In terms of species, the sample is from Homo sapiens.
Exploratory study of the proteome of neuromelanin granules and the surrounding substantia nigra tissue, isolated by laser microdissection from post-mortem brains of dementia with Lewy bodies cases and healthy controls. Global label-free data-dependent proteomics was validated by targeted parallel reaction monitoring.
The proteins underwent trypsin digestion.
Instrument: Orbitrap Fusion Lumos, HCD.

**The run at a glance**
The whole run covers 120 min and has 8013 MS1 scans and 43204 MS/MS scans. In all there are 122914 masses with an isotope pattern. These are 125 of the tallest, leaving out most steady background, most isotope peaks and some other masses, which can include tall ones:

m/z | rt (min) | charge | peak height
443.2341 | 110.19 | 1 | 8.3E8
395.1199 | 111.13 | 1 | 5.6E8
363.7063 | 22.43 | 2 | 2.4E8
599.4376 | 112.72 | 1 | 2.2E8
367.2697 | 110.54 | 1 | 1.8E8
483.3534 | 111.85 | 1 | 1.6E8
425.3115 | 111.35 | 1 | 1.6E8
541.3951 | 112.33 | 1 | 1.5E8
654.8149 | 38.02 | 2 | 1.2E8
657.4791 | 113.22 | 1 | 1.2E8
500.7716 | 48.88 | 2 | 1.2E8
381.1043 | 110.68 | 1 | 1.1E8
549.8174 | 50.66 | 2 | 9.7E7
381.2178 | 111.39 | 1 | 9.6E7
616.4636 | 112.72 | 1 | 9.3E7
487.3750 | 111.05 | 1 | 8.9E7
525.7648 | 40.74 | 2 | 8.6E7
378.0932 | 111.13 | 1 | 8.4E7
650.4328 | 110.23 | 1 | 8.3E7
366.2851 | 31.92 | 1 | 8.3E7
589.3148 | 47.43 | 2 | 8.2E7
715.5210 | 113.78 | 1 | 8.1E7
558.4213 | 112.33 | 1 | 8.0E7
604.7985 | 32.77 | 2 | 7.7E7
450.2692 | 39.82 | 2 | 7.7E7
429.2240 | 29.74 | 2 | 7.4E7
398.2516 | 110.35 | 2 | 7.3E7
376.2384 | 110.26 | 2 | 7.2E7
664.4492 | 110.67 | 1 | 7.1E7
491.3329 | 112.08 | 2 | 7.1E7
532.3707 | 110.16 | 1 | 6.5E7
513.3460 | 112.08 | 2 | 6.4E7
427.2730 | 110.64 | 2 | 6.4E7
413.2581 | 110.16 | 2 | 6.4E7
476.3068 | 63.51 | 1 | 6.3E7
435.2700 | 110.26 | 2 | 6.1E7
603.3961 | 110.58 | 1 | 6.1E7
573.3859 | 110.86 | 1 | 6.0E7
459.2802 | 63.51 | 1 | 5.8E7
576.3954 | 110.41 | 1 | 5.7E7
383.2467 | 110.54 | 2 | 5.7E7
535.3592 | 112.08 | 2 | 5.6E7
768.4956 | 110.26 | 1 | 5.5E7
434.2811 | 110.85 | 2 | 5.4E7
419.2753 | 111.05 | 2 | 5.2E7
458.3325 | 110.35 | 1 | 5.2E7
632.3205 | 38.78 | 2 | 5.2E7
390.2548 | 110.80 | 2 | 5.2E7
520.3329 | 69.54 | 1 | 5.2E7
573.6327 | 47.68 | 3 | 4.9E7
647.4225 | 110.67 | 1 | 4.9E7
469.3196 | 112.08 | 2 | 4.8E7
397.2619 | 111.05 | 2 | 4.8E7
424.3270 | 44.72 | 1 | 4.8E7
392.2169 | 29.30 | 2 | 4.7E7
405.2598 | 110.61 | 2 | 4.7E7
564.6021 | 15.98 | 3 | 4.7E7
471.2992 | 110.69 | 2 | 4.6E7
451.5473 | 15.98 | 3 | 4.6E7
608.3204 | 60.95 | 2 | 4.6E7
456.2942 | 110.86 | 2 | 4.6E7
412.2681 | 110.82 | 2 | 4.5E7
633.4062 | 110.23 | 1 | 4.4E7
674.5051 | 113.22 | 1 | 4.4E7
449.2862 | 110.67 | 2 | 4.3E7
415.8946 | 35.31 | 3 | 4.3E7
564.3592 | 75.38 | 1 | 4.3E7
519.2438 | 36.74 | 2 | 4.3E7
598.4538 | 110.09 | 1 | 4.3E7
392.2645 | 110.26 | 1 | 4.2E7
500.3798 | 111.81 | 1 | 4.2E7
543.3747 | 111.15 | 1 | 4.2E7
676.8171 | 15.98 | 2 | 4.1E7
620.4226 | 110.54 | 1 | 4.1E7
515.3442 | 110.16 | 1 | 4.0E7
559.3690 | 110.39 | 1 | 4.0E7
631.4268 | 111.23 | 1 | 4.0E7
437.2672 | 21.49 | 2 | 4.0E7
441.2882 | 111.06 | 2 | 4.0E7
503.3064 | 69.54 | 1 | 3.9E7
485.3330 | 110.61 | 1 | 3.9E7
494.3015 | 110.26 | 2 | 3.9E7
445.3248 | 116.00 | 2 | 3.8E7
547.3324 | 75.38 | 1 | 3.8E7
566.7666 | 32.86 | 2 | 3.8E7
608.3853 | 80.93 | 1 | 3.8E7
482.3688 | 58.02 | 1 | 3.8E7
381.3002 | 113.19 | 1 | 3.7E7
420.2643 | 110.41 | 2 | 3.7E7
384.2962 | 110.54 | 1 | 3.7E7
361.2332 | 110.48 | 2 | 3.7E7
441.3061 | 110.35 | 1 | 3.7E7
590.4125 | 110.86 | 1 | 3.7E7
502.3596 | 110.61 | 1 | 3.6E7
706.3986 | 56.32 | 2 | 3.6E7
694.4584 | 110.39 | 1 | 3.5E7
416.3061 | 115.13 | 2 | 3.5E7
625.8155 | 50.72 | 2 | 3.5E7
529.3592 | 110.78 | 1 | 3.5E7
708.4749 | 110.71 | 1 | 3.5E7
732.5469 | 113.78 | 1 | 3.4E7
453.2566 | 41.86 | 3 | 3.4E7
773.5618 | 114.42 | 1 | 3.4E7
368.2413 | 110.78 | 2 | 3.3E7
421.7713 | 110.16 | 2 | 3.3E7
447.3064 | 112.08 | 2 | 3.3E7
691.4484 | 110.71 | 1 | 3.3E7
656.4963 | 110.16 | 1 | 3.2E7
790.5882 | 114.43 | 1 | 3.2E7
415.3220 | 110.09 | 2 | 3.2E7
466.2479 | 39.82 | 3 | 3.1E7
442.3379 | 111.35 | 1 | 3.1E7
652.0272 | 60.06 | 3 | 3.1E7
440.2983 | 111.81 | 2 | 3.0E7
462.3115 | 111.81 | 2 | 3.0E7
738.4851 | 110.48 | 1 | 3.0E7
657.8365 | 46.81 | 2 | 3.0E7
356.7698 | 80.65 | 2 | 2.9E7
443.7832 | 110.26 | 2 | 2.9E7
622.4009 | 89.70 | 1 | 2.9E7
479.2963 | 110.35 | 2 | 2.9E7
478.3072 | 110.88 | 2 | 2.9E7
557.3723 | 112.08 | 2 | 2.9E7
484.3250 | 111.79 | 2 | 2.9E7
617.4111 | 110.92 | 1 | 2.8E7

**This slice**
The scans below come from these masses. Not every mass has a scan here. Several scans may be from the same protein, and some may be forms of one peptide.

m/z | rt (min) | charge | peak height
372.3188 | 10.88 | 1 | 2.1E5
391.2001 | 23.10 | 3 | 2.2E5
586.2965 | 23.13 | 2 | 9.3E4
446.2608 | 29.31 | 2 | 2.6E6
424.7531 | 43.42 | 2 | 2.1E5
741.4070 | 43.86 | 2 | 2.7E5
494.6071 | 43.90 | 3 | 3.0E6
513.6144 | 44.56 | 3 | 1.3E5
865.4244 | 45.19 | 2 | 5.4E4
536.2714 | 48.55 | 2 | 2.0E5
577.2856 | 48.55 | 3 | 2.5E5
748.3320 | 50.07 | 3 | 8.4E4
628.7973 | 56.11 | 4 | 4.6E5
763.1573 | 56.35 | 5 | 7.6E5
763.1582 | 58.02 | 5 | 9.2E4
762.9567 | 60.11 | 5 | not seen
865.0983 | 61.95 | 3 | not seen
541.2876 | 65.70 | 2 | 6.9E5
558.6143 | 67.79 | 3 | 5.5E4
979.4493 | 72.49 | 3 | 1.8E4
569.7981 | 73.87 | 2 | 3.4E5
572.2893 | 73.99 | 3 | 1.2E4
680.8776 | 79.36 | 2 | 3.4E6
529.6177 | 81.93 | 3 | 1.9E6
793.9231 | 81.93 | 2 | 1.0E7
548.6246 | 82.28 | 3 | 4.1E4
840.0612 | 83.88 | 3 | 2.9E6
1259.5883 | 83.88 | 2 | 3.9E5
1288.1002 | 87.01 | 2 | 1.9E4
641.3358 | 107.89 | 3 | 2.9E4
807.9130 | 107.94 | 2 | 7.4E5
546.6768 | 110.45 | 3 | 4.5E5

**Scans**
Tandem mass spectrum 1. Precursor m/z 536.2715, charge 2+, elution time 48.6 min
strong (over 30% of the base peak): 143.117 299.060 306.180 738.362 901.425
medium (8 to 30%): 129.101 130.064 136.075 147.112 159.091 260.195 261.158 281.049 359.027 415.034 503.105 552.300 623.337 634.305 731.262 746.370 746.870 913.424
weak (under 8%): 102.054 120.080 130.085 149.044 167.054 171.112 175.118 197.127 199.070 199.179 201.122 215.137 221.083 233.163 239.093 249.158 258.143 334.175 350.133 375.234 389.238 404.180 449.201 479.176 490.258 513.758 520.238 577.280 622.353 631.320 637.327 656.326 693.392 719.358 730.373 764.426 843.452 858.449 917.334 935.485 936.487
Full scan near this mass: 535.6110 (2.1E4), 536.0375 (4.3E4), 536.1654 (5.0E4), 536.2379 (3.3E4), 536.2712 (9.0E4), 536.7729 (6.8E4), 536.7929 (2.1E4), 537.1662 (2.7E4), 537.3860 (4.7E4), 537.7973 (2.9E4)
Putative peptide: (+57.02)-LYDAYELK
How sure: strong, 85%
Ions assigned: 102.054 imm. E; 129.101 y1-18; 130.085 y1-17; 136.075 imm. Y; 143.117 a1; 147.112 y1; 171.112 b1; 260.195 y2; 306.180 a2; 334.175 b2; 350.133 internal YDA; 389.238 y3; 449.201 b3; 479.176 internal DAYE; 520.238 b4; 552.300 y4; 623.337 y5; 738.362 y6; 901.425 y7

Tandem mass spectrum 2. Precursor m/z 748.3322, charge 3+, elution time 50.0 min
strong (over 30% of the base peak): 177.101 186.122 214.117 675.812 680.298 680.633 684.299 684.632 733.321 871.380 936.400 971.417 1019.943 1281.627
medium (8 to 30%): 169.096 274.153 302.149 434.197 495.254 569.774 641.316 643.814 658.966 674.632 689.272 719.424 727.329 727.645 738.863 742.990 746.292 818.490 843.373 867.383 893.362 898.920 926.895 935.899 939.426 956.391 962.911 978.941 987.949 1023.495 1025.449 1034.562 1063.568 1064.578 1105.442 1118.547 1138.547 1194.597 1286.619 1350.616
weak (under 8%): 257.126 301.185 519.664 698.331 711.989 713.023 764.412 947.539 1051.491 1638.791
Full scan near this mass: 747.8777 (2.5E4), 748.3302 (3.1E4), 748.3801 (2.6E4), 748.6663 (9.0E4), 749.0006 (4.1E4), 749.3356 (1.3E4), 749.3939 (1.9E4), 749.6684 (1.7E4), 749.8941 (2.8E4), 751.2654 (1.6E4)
Putative peptide: (+57.02)-FPAEDEFPDLSAHNNHM(+15.99)AK
How sure: moderate, 70%
Ions assigned: 177.101 a1; 274.153 a2; 301.185 y3-64; 302.149 b2; 434.197 y7^2+; 569.774 y10^2+; 643.814 y12-64^2+; 675.812 y12^2+; 680.298 y18^3+; 680.633 y18^3+ isotope; 689.272 internal PAEDEF; 746.292 b6; 867.383 y7; 871.380 b15^2+; 893.362 b7; 926.895 y16-18^2+; 935.899 y16^2+; 936.400 y16^2+ isotope; 939.426 y17-64^2+; 962.911 y17-17^2+; 971.417 y17^2+; 987.949 y18-64^2+; 1019.943 y18^2+; 1025.449 y9; 1105.442 b9; 1138.547 y10; 1286.619 y12-64; 1350.616 y12

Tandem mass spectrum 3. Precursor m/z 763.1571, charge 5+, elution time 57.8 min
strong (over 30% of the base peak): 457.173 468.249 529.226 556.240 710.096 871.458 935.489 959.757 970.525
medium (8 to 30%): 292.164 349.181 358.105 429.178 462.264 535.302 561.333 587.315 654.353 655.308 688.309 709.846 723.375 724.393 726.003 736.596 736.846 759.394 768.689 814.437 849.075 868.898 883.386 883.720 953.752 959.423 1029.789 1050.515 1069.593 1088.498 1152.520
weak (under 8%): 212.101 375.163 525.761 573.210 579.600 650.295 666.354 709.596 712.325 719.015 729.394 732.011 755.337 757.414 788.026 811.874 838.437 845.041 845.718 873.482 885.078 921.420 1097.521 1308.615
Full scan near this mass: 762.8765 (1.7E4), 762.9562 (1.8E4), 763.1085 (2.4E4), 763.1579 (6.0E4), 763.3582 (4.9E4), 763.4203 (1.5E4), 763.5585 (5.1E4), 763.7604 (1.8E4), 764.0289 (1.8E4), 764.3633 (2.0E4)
Putative peptide: HGGYKPSDEHK(+58.01)TDLNPDNLQGGDDLDPNYVLSSR
How sure: very weak, 15%
Lower-ranked matches: HGGYK(+58.01)PSDEHKTDLNPDNLQGGDDLDPNYVLSSR [very weak, 15%]
Ions assigned for the first candidate: 349.181 y3; 375.163 internal PNY; 462.264 y4; 468.249 y8^2+; 525.761 y9^2+; 561.333 y5; 587.315 internal PNYVL; 724.393 y6; 788.026 b21^3+; 838.437 y7; 883.720 b24^3+; 935.489 y8; 959.757 b26^3+; 1050.515 y9

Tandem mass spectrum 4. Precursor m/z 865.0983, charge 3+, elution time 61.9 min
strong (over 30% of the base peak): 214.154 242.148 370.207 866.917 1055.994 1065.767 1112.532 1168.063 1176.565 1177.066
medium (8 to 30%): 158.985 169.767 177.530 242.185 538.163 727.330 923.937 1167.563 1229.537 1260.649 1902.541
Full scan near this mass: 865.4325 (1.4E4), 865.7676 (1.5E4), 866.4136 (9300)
Putative peptide: (+57.02)-AIQLTYNPDESSKPNM(+15.99)IDAATLK
How sure: very weak, 30%
Ions assigned: 214.154 a2; 242.148 b2; 242.185 y2-18; 370.207 b3; 866.917 y16^2+; 923.937 y17^2+; 1055.994 y19^2+; 1112.532 y20^2+; 1168.063 y21-17^2+; 1176.565 y21^2+; 1177.066 y21^2+ isotope

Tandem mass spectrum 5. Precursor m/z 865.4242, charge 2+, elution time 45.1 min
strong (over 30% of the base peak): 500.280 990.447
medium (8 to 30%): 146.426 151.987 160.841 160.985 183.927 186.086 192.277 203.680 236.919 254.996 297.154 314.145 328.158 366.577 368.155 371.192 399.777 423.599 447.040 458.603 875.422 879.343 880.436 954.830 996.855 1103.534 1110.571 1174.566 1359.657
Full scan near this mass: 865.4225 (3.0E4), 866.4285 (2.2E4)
Putative peptide: none found

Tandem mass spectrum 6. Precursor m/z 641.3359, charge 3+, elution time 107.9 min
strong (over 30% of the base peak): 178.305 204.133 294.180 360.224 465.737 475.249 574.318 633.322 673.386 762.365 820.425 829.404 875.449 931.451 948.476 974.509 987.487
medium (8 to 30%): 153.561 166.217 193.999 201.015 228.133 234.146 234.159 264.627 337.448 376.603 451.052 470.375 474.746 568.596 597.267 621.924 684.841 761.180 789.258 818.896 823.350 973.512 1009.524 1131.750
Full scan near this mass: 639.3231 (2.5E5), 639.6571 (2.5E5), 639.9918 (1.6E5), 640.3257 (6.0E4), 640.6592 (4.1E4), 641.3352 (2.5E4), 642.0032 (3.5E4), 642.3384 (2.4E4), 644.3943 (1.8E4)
Putative peptide: no peptide assigned

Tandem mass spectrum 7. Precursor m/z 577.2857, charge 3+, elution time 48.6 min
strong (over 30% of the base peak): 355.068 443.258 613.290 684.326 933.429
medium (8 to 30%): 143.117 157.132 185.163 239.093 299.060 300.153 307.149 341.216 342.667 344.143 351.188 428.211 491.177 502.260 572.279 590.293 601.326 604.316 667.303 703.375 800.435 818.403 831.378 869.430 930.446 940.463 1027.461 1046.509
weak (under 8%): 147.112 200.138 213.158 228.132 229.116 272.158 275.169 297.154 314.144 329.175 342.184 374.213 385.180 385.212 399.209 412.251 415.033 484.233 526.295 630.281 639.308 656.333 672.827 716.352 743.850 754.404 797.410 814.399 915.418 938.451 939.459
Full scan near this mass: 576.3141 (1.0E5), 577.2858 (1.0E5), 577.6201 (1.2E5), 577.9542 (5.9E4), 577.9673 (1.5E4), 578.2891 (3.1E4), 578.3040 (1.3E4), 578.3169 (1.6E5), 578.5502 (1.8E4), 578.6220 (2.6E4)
Putative peptide: (+57.02)-LEQGQAIDDLM(+15.99)PAQK
How sure: moderate, 70%
Ions assigned: 143.117 a1; 147.112 y1; 229.116 internal ID; 272.158 a2; 275.169 y2; 297.154 internal PAQ; 300.153 b2; 314.144 internal QGQ; 344.143 internal IDD; 385.180 internal QGQA; 428.211 b3; 443.258 y4; 491.177 internal DDLM(+15.99); 526.295 y5-64; 590.293 y5; 613.290 b5; 656.333 a6; 667.303 b6-17; 684.326 b6; 703.375 y6; 754.404 y7-64; 797.410 b7; 818.403 y7; 869.430 y8-64; 915.418 y8-18; 933.429 y8; 1027.461 b9; 1046.509 y9

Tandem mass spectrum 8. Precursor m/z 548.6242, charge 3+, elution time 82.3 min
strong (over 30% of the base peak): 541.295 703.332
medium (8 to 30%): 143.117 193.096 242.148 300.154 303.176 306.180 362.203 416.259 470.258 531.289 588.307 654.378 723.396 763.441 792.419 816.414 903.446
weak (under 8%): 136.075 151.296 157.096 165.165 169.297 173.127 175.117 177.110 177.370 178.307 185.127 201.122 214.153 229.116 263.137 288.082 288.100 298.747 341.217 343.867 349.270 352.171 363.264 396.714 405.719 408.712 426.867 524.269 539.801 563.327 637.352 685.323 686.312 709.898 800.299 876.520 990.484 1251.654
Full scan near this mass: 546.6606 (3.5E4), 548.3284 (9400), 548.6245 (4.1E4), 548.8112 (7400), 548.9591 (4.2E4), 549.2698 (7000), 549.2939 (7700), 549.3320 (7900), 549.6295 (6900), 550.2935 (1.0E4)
Putative peptide: (+57.02)-LAVEALSSLDGDLAGR
How sure: moderate, 70%
Ions assigned: 143.117 a1; 173.127 internal LS-28; 175.117 y1; 185.127 internal AL; 201.122 internal LS; 214.153 a2; 229.116 internal VE; 242.148 b2; 288.082 internal DGD; 300.154 internal AVE; 303.176 y3; 341.217 b3; 352.171 y7^2+; 408.712 y8^2+; 416.259 y4; 470.258 b4; 531.289 y5; 541.295 b5; 588.307 y6; 654.378 b6; 685.323 y7-18; 686.312 y7-17; 703.332 y7; 723.396 b7-18; 816.414 y8; 903.446 y9; 990.484 y10

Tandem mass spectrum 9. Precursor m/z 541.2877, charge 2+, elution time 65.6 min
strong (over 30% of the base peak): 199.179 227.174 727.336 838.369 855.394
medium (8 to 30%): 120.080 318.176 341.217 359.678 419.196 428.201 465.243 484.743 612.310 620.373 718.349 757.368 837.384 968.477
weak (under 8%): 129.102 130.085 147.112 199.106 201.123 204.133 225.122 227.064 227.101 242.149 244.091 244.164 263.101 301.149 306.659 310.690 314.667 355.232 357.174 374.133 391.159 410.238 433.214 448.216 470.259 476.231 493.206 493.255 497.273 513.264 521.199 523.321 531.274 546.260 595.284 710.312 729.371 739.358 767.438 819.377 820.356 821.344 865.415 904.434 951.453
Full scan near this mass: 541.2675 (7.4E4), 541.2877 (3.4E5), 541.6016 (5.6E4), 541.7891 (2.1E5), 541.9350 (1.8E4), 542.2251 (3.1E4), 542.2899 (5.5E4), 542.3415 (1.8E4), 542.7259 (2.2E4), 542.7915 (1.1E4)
Putative peptide: LLQDFFNGK
How sure: very strong, 99%
Ions assigned: 120.080 imm. F; 129.102 y1-18; 130.085 y1-17; 147.112 y1; 199.179 a2; 204.133 y2; 227.174 b2; 242.149 internal LQ; 244.091 internal QD; 263.101 internal DF; 301.149 y3-17; 306.659 y5^2+; 318.176 y3; 355.232 b3; 357.174 internal LQD; 391.159 internal QDF; 419.196 y7-18^2+; 428.201 y7^2+; 448.216 y4-17; 465.243 y4; 470.259 b4; 476.231 y8-17^2+; 484.743 y8^2+; 595.284 y5-17; 612.310 y5; 710.312 y6-17; 727.336 y6; 837.384 y7-18; 838.369 y7-17; 855.394 y7; 951.453 y8-17; 968.477 y8

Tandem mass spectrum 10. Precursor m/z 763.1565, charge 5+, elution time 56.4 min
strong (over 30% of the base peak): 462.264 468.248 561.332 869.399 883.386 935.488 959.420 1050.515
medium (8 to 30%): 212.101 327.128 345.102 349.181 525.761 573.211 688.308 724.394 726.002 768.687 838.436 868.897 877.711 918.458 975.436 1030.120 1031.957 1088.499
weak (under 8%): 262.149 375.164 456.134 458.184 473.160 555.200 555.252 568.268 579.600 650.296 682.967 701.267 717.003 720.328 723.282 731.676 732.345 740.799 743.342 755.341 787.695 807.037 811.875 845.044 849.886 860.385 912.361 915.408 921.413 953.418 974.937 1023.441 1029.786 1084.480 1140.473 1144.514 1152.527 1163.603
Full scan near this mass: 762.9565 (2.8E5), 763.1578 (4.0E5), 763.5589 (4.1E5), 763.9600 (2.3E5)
Putative peptide: HGGYKPSDEHK(+58.01)TDLNPDNLQGGDDLDPNYVLSSR
How sure: very weak, 20%
Lower-ranked matches: HGGYK(+58.01)PSDEHKTDLNPDNLQGGDDLDPNYVLSSR [very weak, 15%]
Ions assigned for the first candidate: 212.101 internal NP; 262.149 y2; 327.128 internal NPD; 345.102 internal GGDD; 349.181 y3; 375.164 internal PNY; 462.264 y4; 468.248 y8^2+; 525.761 y9^2+; 561.332 y5; 568.268 internal PDNLQ; 724.394 y6; 807.037 b22^3+; 838.436 y7; 860.385 b15-18^2+; 918.458 y8-17; 921.413 b25^3+; 935.488 y8; 975.436 b17^2+; 1023.441 b18-18^2+; 1030.120 b28^3+; 1050.515 y9; 1144.514 b20-17^2+; 1163.603 y10

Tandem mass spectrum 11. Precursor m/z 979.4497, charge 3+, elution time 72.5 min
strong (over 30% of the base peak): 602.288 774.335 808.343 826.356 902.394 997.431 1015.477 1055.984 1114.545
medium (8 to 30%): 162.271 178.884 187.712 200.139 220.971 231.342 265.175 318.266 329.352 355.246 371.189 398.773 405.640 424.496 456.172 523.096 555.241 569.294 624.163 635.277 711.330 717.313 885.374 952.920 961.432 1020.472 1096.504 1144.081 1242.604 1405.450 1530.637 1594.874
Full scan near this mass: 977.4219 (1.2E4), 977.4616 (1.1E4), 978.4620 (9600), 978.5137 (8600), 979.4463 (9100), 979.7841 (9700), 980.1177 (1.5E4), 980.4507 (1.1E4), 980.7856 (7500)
Putative peptide: VGVDPDQDPPPNNDSFQVLQGDGPDSAR
How sure: strong, 90%
Ions assigned: 371.189 b4; 456.172 internal DPDQ; 602.288 y6; 635.277 internal PPPNND; 711.330 b7; 717.313 y7; 774.335 y8; 808.343 b8-18; 826.356 b8; 885.374 y9-17; 902.394 y9; 1015.477 y10; 1055.984 y20^2+; 1114.545 y11; 1242.604 y12; 1530.637 b15-17

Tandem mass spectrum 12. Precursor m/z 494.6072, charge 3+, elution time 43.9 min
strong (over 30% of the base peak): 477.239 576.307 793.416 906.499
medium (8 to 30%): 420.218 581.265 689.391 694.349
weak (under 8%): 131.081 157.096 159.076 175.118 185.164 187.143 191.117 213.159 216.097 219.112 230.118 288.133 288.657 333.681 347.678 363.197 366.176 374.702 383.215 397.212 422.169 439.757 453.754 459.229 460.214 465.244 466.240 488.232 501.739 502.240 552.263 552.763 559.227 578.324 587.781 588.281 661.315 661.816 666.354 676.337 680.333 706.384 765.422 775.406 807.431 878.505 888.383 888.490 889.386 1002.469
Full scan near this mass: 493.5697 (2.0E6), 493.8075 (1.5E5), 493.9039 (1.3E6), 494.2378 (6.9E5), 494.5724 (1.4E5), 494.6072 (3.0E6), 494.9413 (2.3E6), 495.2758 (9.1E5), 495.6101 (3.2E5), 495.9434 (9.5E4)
Putative peptide: SQIHDIVLVGGSTR
How sure: very strong, 99%
Ions assigned: 157.096 internal VG; 175.118 y1; 185.164 internal IV-28; 213.159 internal IV; 216.097 b2; 230.118 y5-18^2+; 288.657 y6^2+; 347.678 b6^2+; 363.197 y3; 366.176 internal IHD; 397.212 b7^2+; 420.218 y4; 453.754 b8^2+; 459.229 y5-18; 460.214 y5-17; 465.244 internal HDIV; 466.240 b4; 477.239 y5; 576.307 y6; 581.265 b5; 666.354 a6; 676.337 b6-18; 689.391 y7; 694.349 b6; 765.422 a7; 775.406 b7-18; 793.416 b7; 878.505 a8; 888.490 b8-18; 906.499 b8

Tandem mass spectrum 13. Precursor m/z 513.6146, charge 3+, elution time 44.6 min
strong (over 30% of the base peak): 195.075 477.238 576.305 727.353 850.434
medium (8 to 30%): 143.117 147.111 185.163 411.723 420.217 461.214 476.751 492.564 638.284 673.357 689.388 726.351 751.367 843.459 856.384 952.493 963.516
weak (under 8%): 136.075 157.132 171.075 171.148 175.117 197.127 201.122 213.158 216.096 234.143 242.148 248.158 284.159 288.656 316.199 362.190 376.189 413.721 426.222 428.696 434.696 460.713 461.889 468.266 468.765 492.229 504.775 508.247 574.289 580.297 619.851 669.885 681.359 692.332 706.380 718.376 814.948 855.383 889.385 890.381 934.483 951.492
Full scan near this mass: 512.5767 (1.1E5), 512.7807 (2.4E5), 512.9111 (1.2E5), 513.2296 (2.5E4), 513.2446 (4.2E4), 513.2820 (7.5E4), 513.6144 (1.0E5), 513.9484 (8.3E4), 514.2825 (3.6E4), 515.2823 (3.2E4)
Against scan 12, the neutral mass is about 57.02 Da heavier. Recurring here: that scan's b2, y1, y4, y5, y6, y6^2+ and y7. Shifted by that mass, divided by the ion's charge: scan 12's b5 to 638.284, b6 to 751.367, b6^2+ to 376.189, b7 to 850.434, b8 to 963.516.
Putative peptide: SQIH(+57.02)DIVLVGGSTR
How sure: weak, 50%
Lower-ranked matches: SQIHD(+57.02)IVLVGGSTR [very weak, 15%]; (+57.02)-SQIHDIVLVGGSTR [very weak, 5%]
Ions assigned for the first candidate: 175.117 y1; 185.163 internal IV-28; 213.158 internal IV; 216.096 b2; 242.148 internal QI; 288.656 y6^2+; 376.189 b6^2+; 420.217 y4; 477.238 y5; 576.305 y6; 638.284 b5; 689.388 y7; 751.367 b6; 850.434 b7; 963.516 b8

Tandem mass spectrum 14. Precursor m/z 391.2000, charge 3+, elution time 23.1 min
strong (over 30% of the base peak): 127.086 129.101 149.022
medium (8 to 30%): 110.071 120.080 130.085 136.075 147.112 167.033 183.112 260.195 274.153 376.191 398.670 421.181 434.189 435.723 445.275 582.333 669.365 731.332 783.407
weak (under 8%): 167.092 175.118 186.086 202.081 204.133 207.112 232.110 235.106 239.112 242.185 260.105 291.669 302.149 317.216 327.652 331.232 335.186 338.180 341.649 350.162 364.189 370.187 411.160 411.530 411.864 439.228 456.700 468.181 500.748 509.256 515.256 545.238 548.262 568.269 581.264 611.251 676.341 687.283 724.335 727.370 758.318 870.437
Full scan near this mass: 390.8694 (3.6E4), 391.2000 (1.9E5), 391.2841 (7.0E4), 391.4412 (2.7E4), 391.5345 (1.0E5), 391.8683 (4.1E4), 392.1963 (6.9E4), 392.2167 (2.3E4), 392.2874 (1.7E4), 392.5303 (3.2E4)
Putative peptide: (+57.02)-PFSNSHNALK
How sure: strong, 90%
Ions assigned: 110.071 imm. H; 120.080 imm. F; 127.086 a1; 129.101 y1-18; 130.085 y1-17; 147.112 y1; 186.086 internal NA; 202.081 internal SN; 207.112 internal FS-28; 235.106 internal FS; 242.185 y2-18; 260.195 y2; 274.153 a2; 291.669 y5^2+; 302.149 b2; 331.232 y3; 335.186 y6^2+; 421.181 b7^2+; 435.723 y8^2+; 445.275 y4; 456.700 b8^2+; 500.748 y9-17^2+; 509.256 y9^2+; 582.333 y5; 669.365 y6; 783.407 y7; 870.437 y8

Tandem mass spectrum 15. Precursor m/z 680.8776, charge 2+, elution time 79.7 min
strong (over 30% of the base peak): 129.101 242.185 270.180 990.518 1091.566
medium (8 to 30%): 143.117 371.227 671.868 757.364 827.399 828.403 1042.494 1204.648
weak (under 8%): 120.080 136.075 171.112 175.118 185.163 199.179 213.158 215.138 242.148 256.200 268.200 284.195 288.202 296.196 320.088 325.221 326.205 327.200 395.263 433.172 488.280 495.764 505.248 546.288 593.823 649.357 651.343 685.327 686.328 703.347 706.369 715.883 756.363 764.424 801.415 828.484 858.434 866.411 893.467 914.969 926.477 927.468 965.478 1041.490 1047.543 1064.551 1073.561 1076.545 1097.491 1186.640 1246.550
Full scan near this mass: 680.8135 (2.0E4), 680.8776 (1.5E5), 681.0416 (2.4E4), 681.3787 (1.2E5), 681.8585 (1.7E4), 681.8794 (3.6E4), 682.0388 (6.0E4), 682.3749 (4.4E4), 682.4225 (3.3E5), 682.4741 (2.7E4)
Putative peptide: (+57.02)-VLTPELYAELR
How sure: moderate, 75%
Ions assigned: 129.101 a1; 136.075 imm. Y; 175.118 y1; 215.138 internal LT; 242.185 a2; 270.180 b2; 288.202 y2; 371.227 b3; 488.280 y4; 495.764 y8^2+; 546.288 y9^2+; 593.823 y10-18^2+; 651.343 y5; 671.868 p-18^2+; 764.424 y6; 893.467 y7; 990.518 y8; 1091.566 y9; 1204.648 y10

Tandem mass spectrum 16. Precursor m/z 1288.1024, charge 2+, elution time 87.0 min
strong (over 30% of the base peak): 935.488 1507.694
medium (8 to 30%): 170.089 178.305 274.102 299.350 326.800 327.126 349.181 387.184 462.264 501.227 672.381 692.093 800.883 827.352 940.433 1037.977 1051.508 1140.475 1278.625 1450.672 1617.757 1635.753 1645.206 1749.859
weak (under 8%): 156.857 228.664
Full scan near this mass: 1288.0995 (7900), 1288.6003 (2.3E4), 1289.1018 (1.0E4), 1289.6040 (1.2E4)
Putative peptide: (+57.02)-TDLNPDNLQGGDDLDPNYVLSSR
How sure: moderate, 70%
Ions assigned: 274.102 b2; 327.126 internal NPD; 349.181 y3; 387.184 b3; 462.264 y4; 501.227 b4; 827.352 b7; 935.488 y8; 940.433 b8; 1037.977 y19^2+; 1278.625 y11; 1450.672 y13; 1507.694 y14; 1635.753 y15

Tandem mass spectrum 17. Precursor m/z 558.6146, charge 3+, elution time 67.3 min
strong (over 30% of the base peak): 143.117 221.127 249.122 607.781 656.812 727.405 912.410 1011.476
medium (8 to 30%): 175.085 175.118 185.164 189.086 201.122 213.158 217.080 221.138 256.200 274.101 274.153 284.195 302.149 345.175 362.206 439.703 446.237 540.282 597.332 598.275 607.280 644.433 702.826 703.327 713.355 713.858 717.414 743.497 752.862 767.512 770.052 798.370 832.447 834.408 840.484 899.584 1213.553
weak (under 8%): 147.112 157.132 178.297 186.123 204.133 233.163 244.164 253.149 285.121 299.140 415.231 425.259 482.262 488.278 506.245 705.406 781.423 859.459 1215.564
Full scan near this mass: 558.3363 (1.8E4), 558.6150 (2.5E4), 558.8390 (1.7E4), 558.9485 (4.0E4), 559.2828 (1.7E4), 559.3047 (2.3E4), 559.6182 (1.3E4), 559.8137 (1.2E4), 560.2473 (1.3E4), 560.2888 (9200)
Putative peptide: TFLVW(+15.99)VNEEDHLR
How sure: strong, 90%
Ions assigned: 175.118 y1; 221.127 a2; 249.122 b2; 362.206 b3; 415.231 internal LVW(+15.99); 425.259 y3; 506.245 y8^2+; 540.282 y4; 598.275 y9-18^2+; 607.280 y9^2+; 607.781 y9^2+ isotope; 656.812 y10^2+; 713.355 y11^2+; 713.858 y11^2+ isotope; 798.370 y6; 912.410 y7; 1011.476 y8; 1213.553 y9

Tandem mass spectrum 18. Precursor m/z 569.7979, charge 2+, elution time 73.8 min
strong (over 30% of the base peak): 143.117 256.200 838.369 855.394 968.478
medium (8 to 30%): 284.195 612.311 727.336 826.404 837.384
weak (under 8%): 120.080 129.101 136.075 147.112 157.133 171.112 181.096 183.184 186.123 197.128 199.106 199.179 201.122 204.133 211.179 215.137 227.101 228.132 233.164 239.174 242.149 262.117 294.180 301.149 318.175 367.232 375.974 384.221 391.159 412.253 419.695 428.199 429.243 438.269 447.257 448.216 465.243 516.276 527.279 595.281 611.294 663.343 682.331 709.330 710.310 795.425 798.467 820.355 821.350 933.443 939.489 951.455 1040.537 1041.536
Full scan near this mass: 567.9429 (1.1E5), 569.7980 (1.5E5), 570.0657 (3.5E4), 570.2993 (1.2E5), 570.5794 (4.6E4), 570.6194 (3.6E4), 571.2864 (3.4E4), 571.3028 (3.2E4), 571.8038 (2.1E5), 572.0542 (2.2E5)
Against scan 9, this peptide measures about 57.02 Da heavier. The peaks in common include that scan's y2, y3, y4, y5, y6, y7, y7^2+ and y8. Shifted by that mass: scan 9's b2 to 284.195, b3 to 412.253, b4 to 527.279.
Putative peptide: (+57.02)-LLQDFFNGK
How sure: strong, 85%
Ions assigned: 120.080 imm. F; 129.101 y1-18; 143.117 a1; 147.112 y1; 171.112 b1; 186.123 y2-18; 204.133 y2; 242.149 internal LQ; 256.200 a2; 262.117 internal FN; 284.195 b2; 301.149 y3-17; 318.175 y3; 391.159 internal QDF; 412.253 b3; 428.199 y7^2+; 448.216 y4-17; 465.243 y4; 527.279 b4; 595.281 y5-17; 612.311 y5; 709.330 y6-18; 710.310 y6-17; 727.336 y6; 837.384 y7-18; 838.369 y7-17; 855.394 y7; 951.455 y8-17; 968.478 y8

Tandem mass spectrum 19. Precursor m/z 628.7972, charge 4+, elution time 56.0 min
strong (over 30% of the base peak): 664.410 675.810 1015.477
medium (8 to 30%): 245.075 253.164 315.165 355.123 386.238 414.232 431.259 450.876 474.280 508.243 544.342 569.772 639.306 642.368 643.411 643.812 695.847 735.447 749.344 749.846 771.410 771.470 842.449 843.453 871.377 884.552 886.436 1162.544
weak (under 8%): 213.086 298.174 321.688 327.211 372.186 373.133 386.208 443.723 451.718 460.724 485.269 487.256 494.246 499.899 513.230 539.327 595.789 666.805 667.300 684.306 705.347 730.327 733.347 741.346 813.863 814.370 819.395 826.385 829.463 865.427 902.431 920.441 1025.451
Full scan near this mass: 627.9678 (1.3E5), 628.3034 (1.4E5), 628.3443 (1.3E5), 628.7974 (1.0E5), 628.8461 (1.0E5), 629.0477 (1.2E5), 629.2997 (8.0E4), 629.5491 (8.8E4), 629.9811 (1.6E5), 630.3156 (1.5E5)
Putative peptide: (+57.02)-LRFPAEDEFPDLSAHNNHM(+15.99)AK
How sure: weak, 55%
Ions assigned: 213.086 internal PD; 245.075 internal ED; 321.688 b5^2+; 327.211 b2; 386.208 b6^2+; 443.723 b7^2+; 450.876 y12^3+; 474.280 b3; 499.899 y13^3+; 508.243 b8^2+; 513.230 y9^2+; 569.772 y10^2+; 642.368 b5; 643.812 y12-64^2+; 666.805 y12-18^2+; 667.300 y12-17^2+; 675.810 y12^2+; 730.327 y6; 749.344 y13^2+; 749.846 y13^2+ isotope; 771.410 b6; 813.863 y14^2+; 814.370 y14^2+ isotope; 871.377 y15^2+; 886.436 b7; 1015.477 b8; 1025.451 y9; 1162.544 b9

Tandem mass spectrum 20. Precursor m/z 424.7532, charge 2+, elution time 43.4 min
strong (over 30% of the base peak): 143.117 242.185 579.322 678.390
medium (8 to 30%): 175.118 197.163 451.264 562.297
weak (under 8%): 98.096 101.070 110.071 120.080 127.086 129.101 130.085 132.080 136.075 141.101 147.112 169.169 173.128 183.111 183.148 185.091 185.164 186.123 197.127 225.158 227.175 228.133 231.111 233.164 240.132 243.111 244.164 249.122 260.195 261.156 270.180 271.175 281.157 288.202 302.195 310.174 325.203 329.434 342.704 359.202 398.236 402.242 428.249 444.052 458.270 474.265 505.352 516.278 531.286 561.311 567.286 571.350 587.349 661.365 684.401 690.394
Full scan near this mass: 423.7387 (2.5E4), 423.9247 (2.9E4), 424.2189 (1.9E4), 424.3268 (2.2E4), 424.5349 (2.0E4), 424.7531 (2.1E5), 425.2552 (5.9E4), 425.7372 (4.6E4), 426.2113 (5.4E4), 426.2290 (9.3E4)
Putative peptide: VLGQYLR
How sure: very weak, 35%
Ions assigned: 101.070 imm. Q; 136.075 imm. Y; 175.118 y1; 185.164 a2; 242.185 a3; 270.180 b3; 271.175 y2-17; 288.202 y2; 398.236 b4; 451.264 y3; 561.311 y4-18; 562.297 y4-17; 579.322 y4

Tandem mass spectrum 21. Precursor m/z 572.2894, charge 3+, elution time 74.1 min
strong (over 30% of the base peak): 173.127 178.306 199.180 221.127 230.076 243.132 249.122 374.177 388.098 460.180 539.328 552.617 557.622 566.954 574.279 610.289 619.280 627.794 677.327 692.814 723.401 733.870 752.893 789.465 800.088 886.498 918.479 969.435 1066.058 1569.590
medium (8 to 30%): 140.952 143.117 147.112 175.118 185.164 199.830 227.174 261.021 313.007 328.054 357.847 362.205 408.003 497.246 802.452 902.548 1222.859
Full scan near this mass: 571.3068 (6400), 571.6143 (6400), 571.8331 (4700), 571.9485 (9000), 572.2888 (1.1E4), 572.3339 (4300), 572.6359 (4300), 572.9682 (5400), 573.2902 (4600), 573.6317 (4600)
Putative peptide: TFLVWVNEEDH(+57.02)LR
How sure: very weak, 20%
Lower-ranked matches: TFLVWVNEED(+57.02)HLR [very weak, 5%]; TFLVWVNE(+57.02)EDHLR [very weak, 5%]; TFLVWVNEE(+57.02)DHLR [very weak, 5%]
Ions assigned for the first candidate: 175.118 y1; 221.127 a2; 249.122 b2; 362.205 b3; 619.280 y9-17^2+; 627.794 y9^2+; 677.327 y10^2+; 733.870 y11^2+; 969.435 y7

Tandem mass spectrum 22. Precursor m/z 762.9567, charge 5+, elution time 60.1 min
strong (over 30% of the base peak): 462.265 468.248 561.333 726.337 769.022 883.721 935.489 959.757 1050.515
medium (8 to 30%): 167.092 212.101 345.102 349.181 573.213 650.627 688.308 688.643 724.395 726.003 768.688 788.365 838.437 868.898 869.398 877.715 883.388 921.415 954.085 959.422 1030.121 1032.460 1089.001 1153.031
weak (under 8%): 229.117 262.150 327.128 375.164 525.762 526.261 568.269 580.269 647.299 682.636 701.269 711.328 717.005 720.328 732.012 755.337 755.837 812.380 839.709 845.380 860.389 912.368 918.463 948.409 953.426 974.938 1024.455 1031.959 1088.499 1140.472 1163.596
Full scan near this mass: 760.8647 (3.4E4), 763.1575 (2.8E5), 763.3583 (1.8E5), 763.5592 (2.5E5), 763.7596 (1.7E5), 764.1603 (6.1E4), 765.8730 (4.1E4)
Putative peptide: (+57.02)-HGGYKPSDEHKTDLNPDNLQGGDDLDPNYVLSSR
How sure: very weak, 10%
Lower-ranked matches: HGGYKPSDEH(+57.02)KTDLNPDNLQGGDDLDPNYVLSSR [very weak, 5%]; H(+57.02)GGYKPSDEHKTDLNPDNLQGGDDLDPNYVLSSR [very weak, 5%]
Ions assigned for the first candidate: 167.092 a1; 212.101 internal NP; 229.117 internal DL; 262.150 y2; 327.128 internal NPD; 345.102 internal GGDD; 349.181 y3; 375.164 internal PNY; 462.265 y4; 468.248 y8^2+; 525.762 y9^2+; 561.333 y5; 568.269 internal PDNLQ; 647.299 b11^2+; 688.308 b18^3+; 688.643 b18^3+ isotope; 724.395 y6; 726.003 b19^3+; 726.337 b19^3+ isotope; 755.337 b13^2+; 755.837 b13^2+ isotope; 768.688 b20^3+; 769.022 b20^3+ isotope; 838.437 y7; 860.389 b15-17^2+; 868.898 b15^2+; 869.398 b15^2+ isotope; 883.388 b24^3+; 883.721 b24^3+ isotope; 918.463 y8-17; 935.489 y8; 959.422 b26^3+; 974.938 b17^2+; 1031.959 b18^2+; 1032.460 b18^2+ isotope; 1050.515 y9; 1088.499 b19^2+; 1163.596 y10

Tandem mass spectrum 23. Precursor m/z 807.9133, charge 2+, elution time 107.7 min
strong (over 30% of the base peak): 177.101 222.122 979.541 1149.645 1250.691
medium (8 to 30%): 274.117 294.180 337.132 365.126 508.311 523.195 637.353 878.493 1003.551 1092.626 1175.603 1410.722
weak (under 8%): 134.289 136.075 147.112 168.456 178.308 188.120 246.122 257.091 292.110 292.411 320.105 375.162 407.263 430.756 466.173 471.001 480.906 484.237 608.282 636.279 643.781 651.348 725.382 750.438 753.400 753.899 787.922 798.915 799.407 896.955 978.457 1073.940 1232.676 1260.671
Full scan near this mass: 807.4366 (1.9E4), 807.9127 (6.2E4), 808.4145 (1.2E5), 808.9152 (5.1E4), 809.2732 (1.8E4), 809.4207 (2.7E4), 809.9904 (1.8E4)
Putative peptide: (+57.02)-FC(+57.02)TGLTQIETLFK
How sure: strong, 85%
Ions assigned: 147.112 y1; 177.101 a1; 294.180 y2; 337.132 a2; 365.126 b2; 407.263 y3; 466.173 b3; 508.311 y4; 523.195 b4; 608.282 a5; 636.279 b5; 637.353 y5; 750.438 y6; 878.493 y7; 978.457 b8; 979.541 y8; 1092.626 y9; 1149.645 y10; 1232.676 y11-18; 1250.691 y11; 1410.722 y12

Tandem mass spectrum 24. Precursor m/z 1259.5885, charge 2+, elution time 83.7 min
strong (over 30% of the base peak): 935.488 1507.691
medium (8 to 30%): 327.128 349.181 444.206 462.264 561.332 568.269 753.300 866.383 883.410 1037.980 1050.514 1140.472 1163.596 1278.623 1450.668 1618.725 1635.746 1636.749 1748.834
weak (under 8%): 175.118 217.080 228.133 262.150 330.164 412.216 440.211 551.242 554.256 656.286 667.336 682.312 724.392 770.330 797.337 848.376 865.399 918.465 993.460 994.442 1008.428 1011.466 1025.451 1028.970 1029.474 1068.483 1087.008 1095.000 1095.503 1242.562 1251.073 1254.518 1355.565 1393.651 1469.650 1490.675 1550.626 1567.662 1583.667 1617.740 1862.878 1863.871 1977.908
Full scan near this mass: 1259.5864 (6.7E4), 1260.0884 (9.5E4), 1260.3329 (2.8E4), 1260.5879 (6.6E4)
Putative peptide: TDLNPDNLQGGDDLDPNYVLSSR
How sure: very strong, 99%
Ions assigned: 175.118 y1; 217.080 b2; 228.133 internal LN; 262.150 y2; 327.128 internal NPD; 330.164 b3; 349.181 y3; 440.211 internal DLNP; 444.206 b4; 462.264 y4; 561.332 y5; 568.269 internal PDNLQ; 656.286 b6; 724.392 y6; 753.300 b7-17; 770.330 b7; 865.399 b8-18; 866.383 b8-17; 883.410 b8; 918.465 y8-17; 935.488 y8; 993.460 b9-18; 994.442 b9-17; 1011.466 b9; 1028.970 y19-18^2+; 1029.474 y19-17^2+; 1037.980 y19^2+; 1050.514 y9; 1068.483 b10; 1095.000 y20^2+; 1095.503 y20^2+ isotope; 1163.596 y10; 1251.073 p-17^2+; 1278.623 y11; 1355.565 b13; 1393.651 y12; 1450.668 y13; 1490.675 y14-17; 1507.691 y14; 1583.667 b15; 1617.740 y15-18; 1618.725 y15-17; 1635.746 y15; 1636.749 y15 isotope; 1748.834 y16; 1862.878 y17; 1863.871 y17 isotope; 1977.908 y18

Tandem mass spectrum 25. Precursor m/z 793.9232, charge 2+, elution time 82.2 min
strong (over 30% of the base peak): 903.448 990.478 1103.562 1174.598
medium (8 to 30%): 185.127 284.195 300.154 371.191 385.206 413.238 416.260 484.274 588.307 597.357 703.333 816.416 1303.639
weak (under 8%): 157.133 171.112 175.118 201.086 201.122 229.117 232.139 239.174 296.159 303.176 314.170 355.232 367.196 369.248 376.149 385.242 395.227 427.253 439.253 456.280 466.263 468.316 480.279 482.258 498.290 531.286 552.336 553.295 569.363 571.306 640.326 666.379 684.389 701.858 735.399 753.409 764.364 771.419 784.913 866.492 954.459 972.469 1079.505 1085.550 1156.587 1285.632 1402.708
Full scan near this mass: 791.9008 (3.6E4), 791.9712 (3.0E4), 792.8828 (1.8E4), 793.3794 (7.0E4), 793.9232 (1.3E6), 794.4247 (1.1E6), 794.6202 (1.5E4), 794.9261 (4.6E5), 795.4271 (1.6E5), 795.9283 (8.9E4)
Putative peptide: LAVEALSSLDGDLAGR
How sure: very strong, 99%
Ions assigned: 157.133 a2; 171.112 internal AV; 175.118 y1; 185.127 b2; 201.086 internal EA; 201.122 internal LS; 229.117 internal VE; 232.139 y2; 284.195 b3; 296.159 internal EAL-18; 300.154 internal AVE; 303.176 y3; 314.170 internal EAL; 371.191 internal AVEA; 385.242 a4; 395.227 b4-18; 413.238 b4; 416.260 y4; 456.280 a5; 466.263 b5-18; 484.274 b5; 531.286 y5; 569.363 a6; 588.307 y6; 597.357 b6; 666.379 b7-18; 684.389 b7; 701.858 y14^2+; 703.333 y7; 753.409 b8-18; 771.419 b8; 784.913 p-18^2+; 816.416 y8; 866.492 b9-18; 903.448 y9; 972.469 y10-18; 990.478 y10; 1085.550 y11-18; 1103.562 y11; 1156.587 y12-18; 1174.598 y12; 1285.632 y13-18; 1303.639 y13; 1402.708 y14

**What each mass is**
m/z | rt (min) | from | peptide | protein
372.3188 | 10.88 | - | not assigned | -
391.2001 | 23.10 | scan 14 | (+57.02)-PFSNSHNALK | CKB
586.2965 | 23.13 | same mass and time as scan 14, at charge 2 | (+57.02)-PFSNSHNALK | CKB
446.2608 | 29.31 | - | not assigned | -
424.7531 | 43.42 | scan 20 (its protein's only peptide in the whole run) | VLGQYLR (only a guess) | MPL, if the peptide is right (rests on one peptide)
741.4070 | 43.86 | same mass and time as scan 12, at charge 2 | SQIHDIVLVGGSTR | HSPA8
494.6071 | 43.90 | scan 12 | SQIHDIVLVGGSTR | HSPA8
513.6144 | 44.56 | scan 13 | SQIH(+57.02)DIVLVGGSTR (uncertain) | HSPA8, if the peptide is right
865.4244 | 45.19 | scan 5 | not assigned | -
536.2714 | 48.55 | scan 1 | (+57.02)-LYDAYELK | ANXA5
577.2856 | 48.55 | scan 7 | (+57.02)-LEQGQAIDDLM(+15.99)PAQK (uncertain) | CKB, if the peptide is right
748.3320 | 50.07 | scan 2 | (+57.02)-FPAEDEFPDLSAHNNHM(+15.99)AK (uncertain) | CKB, if the peptide is right
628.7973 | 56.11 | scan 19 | (+57.02)-LRFPAEDEFPDLSAHNNHM(+15.99)AK (uncertain) | CKB, if the peptide is right
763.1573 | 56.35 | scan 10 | HGGYKPSDEHK(+58.01)TDLNPDNLQGGDDLDPNYVLSSR (only a guess) | CKB, if the peptide is right
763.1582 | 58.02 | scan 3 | HGGYKPSDEHK(+58.01)TDLNPDNLQGGDDLDPNYVLSSR (only a guess) | CKB, if the peptide is right
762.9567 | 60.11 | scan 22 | (+57.02)-HGGYKPSDEHKTDLNPDNLQGGDDLDPNYVLSSR (only a guess) | CKB, if the peptide is right
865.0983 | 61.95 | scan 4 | (+57.02)-AIQLTYNPDESSKPNM(+15.99)IDAATLK (only a guess) | FGG, if the peptide is right
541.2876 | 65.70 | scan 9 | LLQDFFNGK | HSPA8 (or a close relative)
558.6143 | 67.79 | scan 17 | TFLVW(+15.99)VNEEDHLR | CKB
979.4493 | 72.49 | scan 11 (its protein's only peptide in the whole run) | VGVDPDQDPPPNNDSFQVLQGDGPDSAR | SLC9A7 (rests on one peptide)
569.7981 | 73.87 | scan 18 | (+57.02)-LLQDFFNGK | HSPA8 (or a close relative)
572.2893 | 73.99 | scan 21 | TFLVWVNEEDH(+57.02)LR (only a guess) | CKB, if the peptide is right
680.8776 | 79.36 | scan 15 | (+57.02)-VLTPELYAELR (uncertain) | CKB, if the peptide is right
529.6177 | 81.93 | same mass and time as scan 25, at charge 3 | LAVEALSSLDGDLAGR | CKB
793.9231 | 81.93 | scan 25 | LAVEALSSLDGDLAGR | CKB
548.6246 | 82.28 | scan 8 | (+57.02)-LAVEALSSLDGDLAGR (uncertain) | CKB, if the peptide is right
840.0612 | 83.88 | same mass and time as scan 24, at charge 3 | TDLNPDNLQGGDDLDPNYVLSSR | CKB
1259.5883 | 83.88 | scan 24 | TDLNPDNLQGGDDLDPNYVLSSR | CKB
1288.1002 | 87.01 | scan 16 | (+57.02)-TDLNPDNLQGGDDLDPNYVLSSR (uncertain) | CKB, if the peptide is right
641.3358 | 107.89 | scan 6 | not assigned | -
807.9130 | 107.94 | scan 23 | (+57.02)-FC(+57.02)TGLTQIETLFK | CKB
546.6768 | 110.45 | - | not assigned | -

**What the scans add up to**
- Scans 9, 12 and 18: 2 peptides of Heat shock cognate 71 kDa protein (HSPA8, P11142). These scans cover residues 329-342 and 349-357 of its 646 residues. 1 of the peptides could also come from a close relative. Scan 13 may belong here too.
- Scans 14, 17, 23, 24 and 25: 5 peptides of Creatine kinase B-type (CKB, P12277). These scans cover residues 2-11, 108-130, 157-172, 224-236 and 253-265 of its 381 residues. Scans 2, 3, 7, 8, 10, 15, 16, 19, 21 and 22 may belong here too.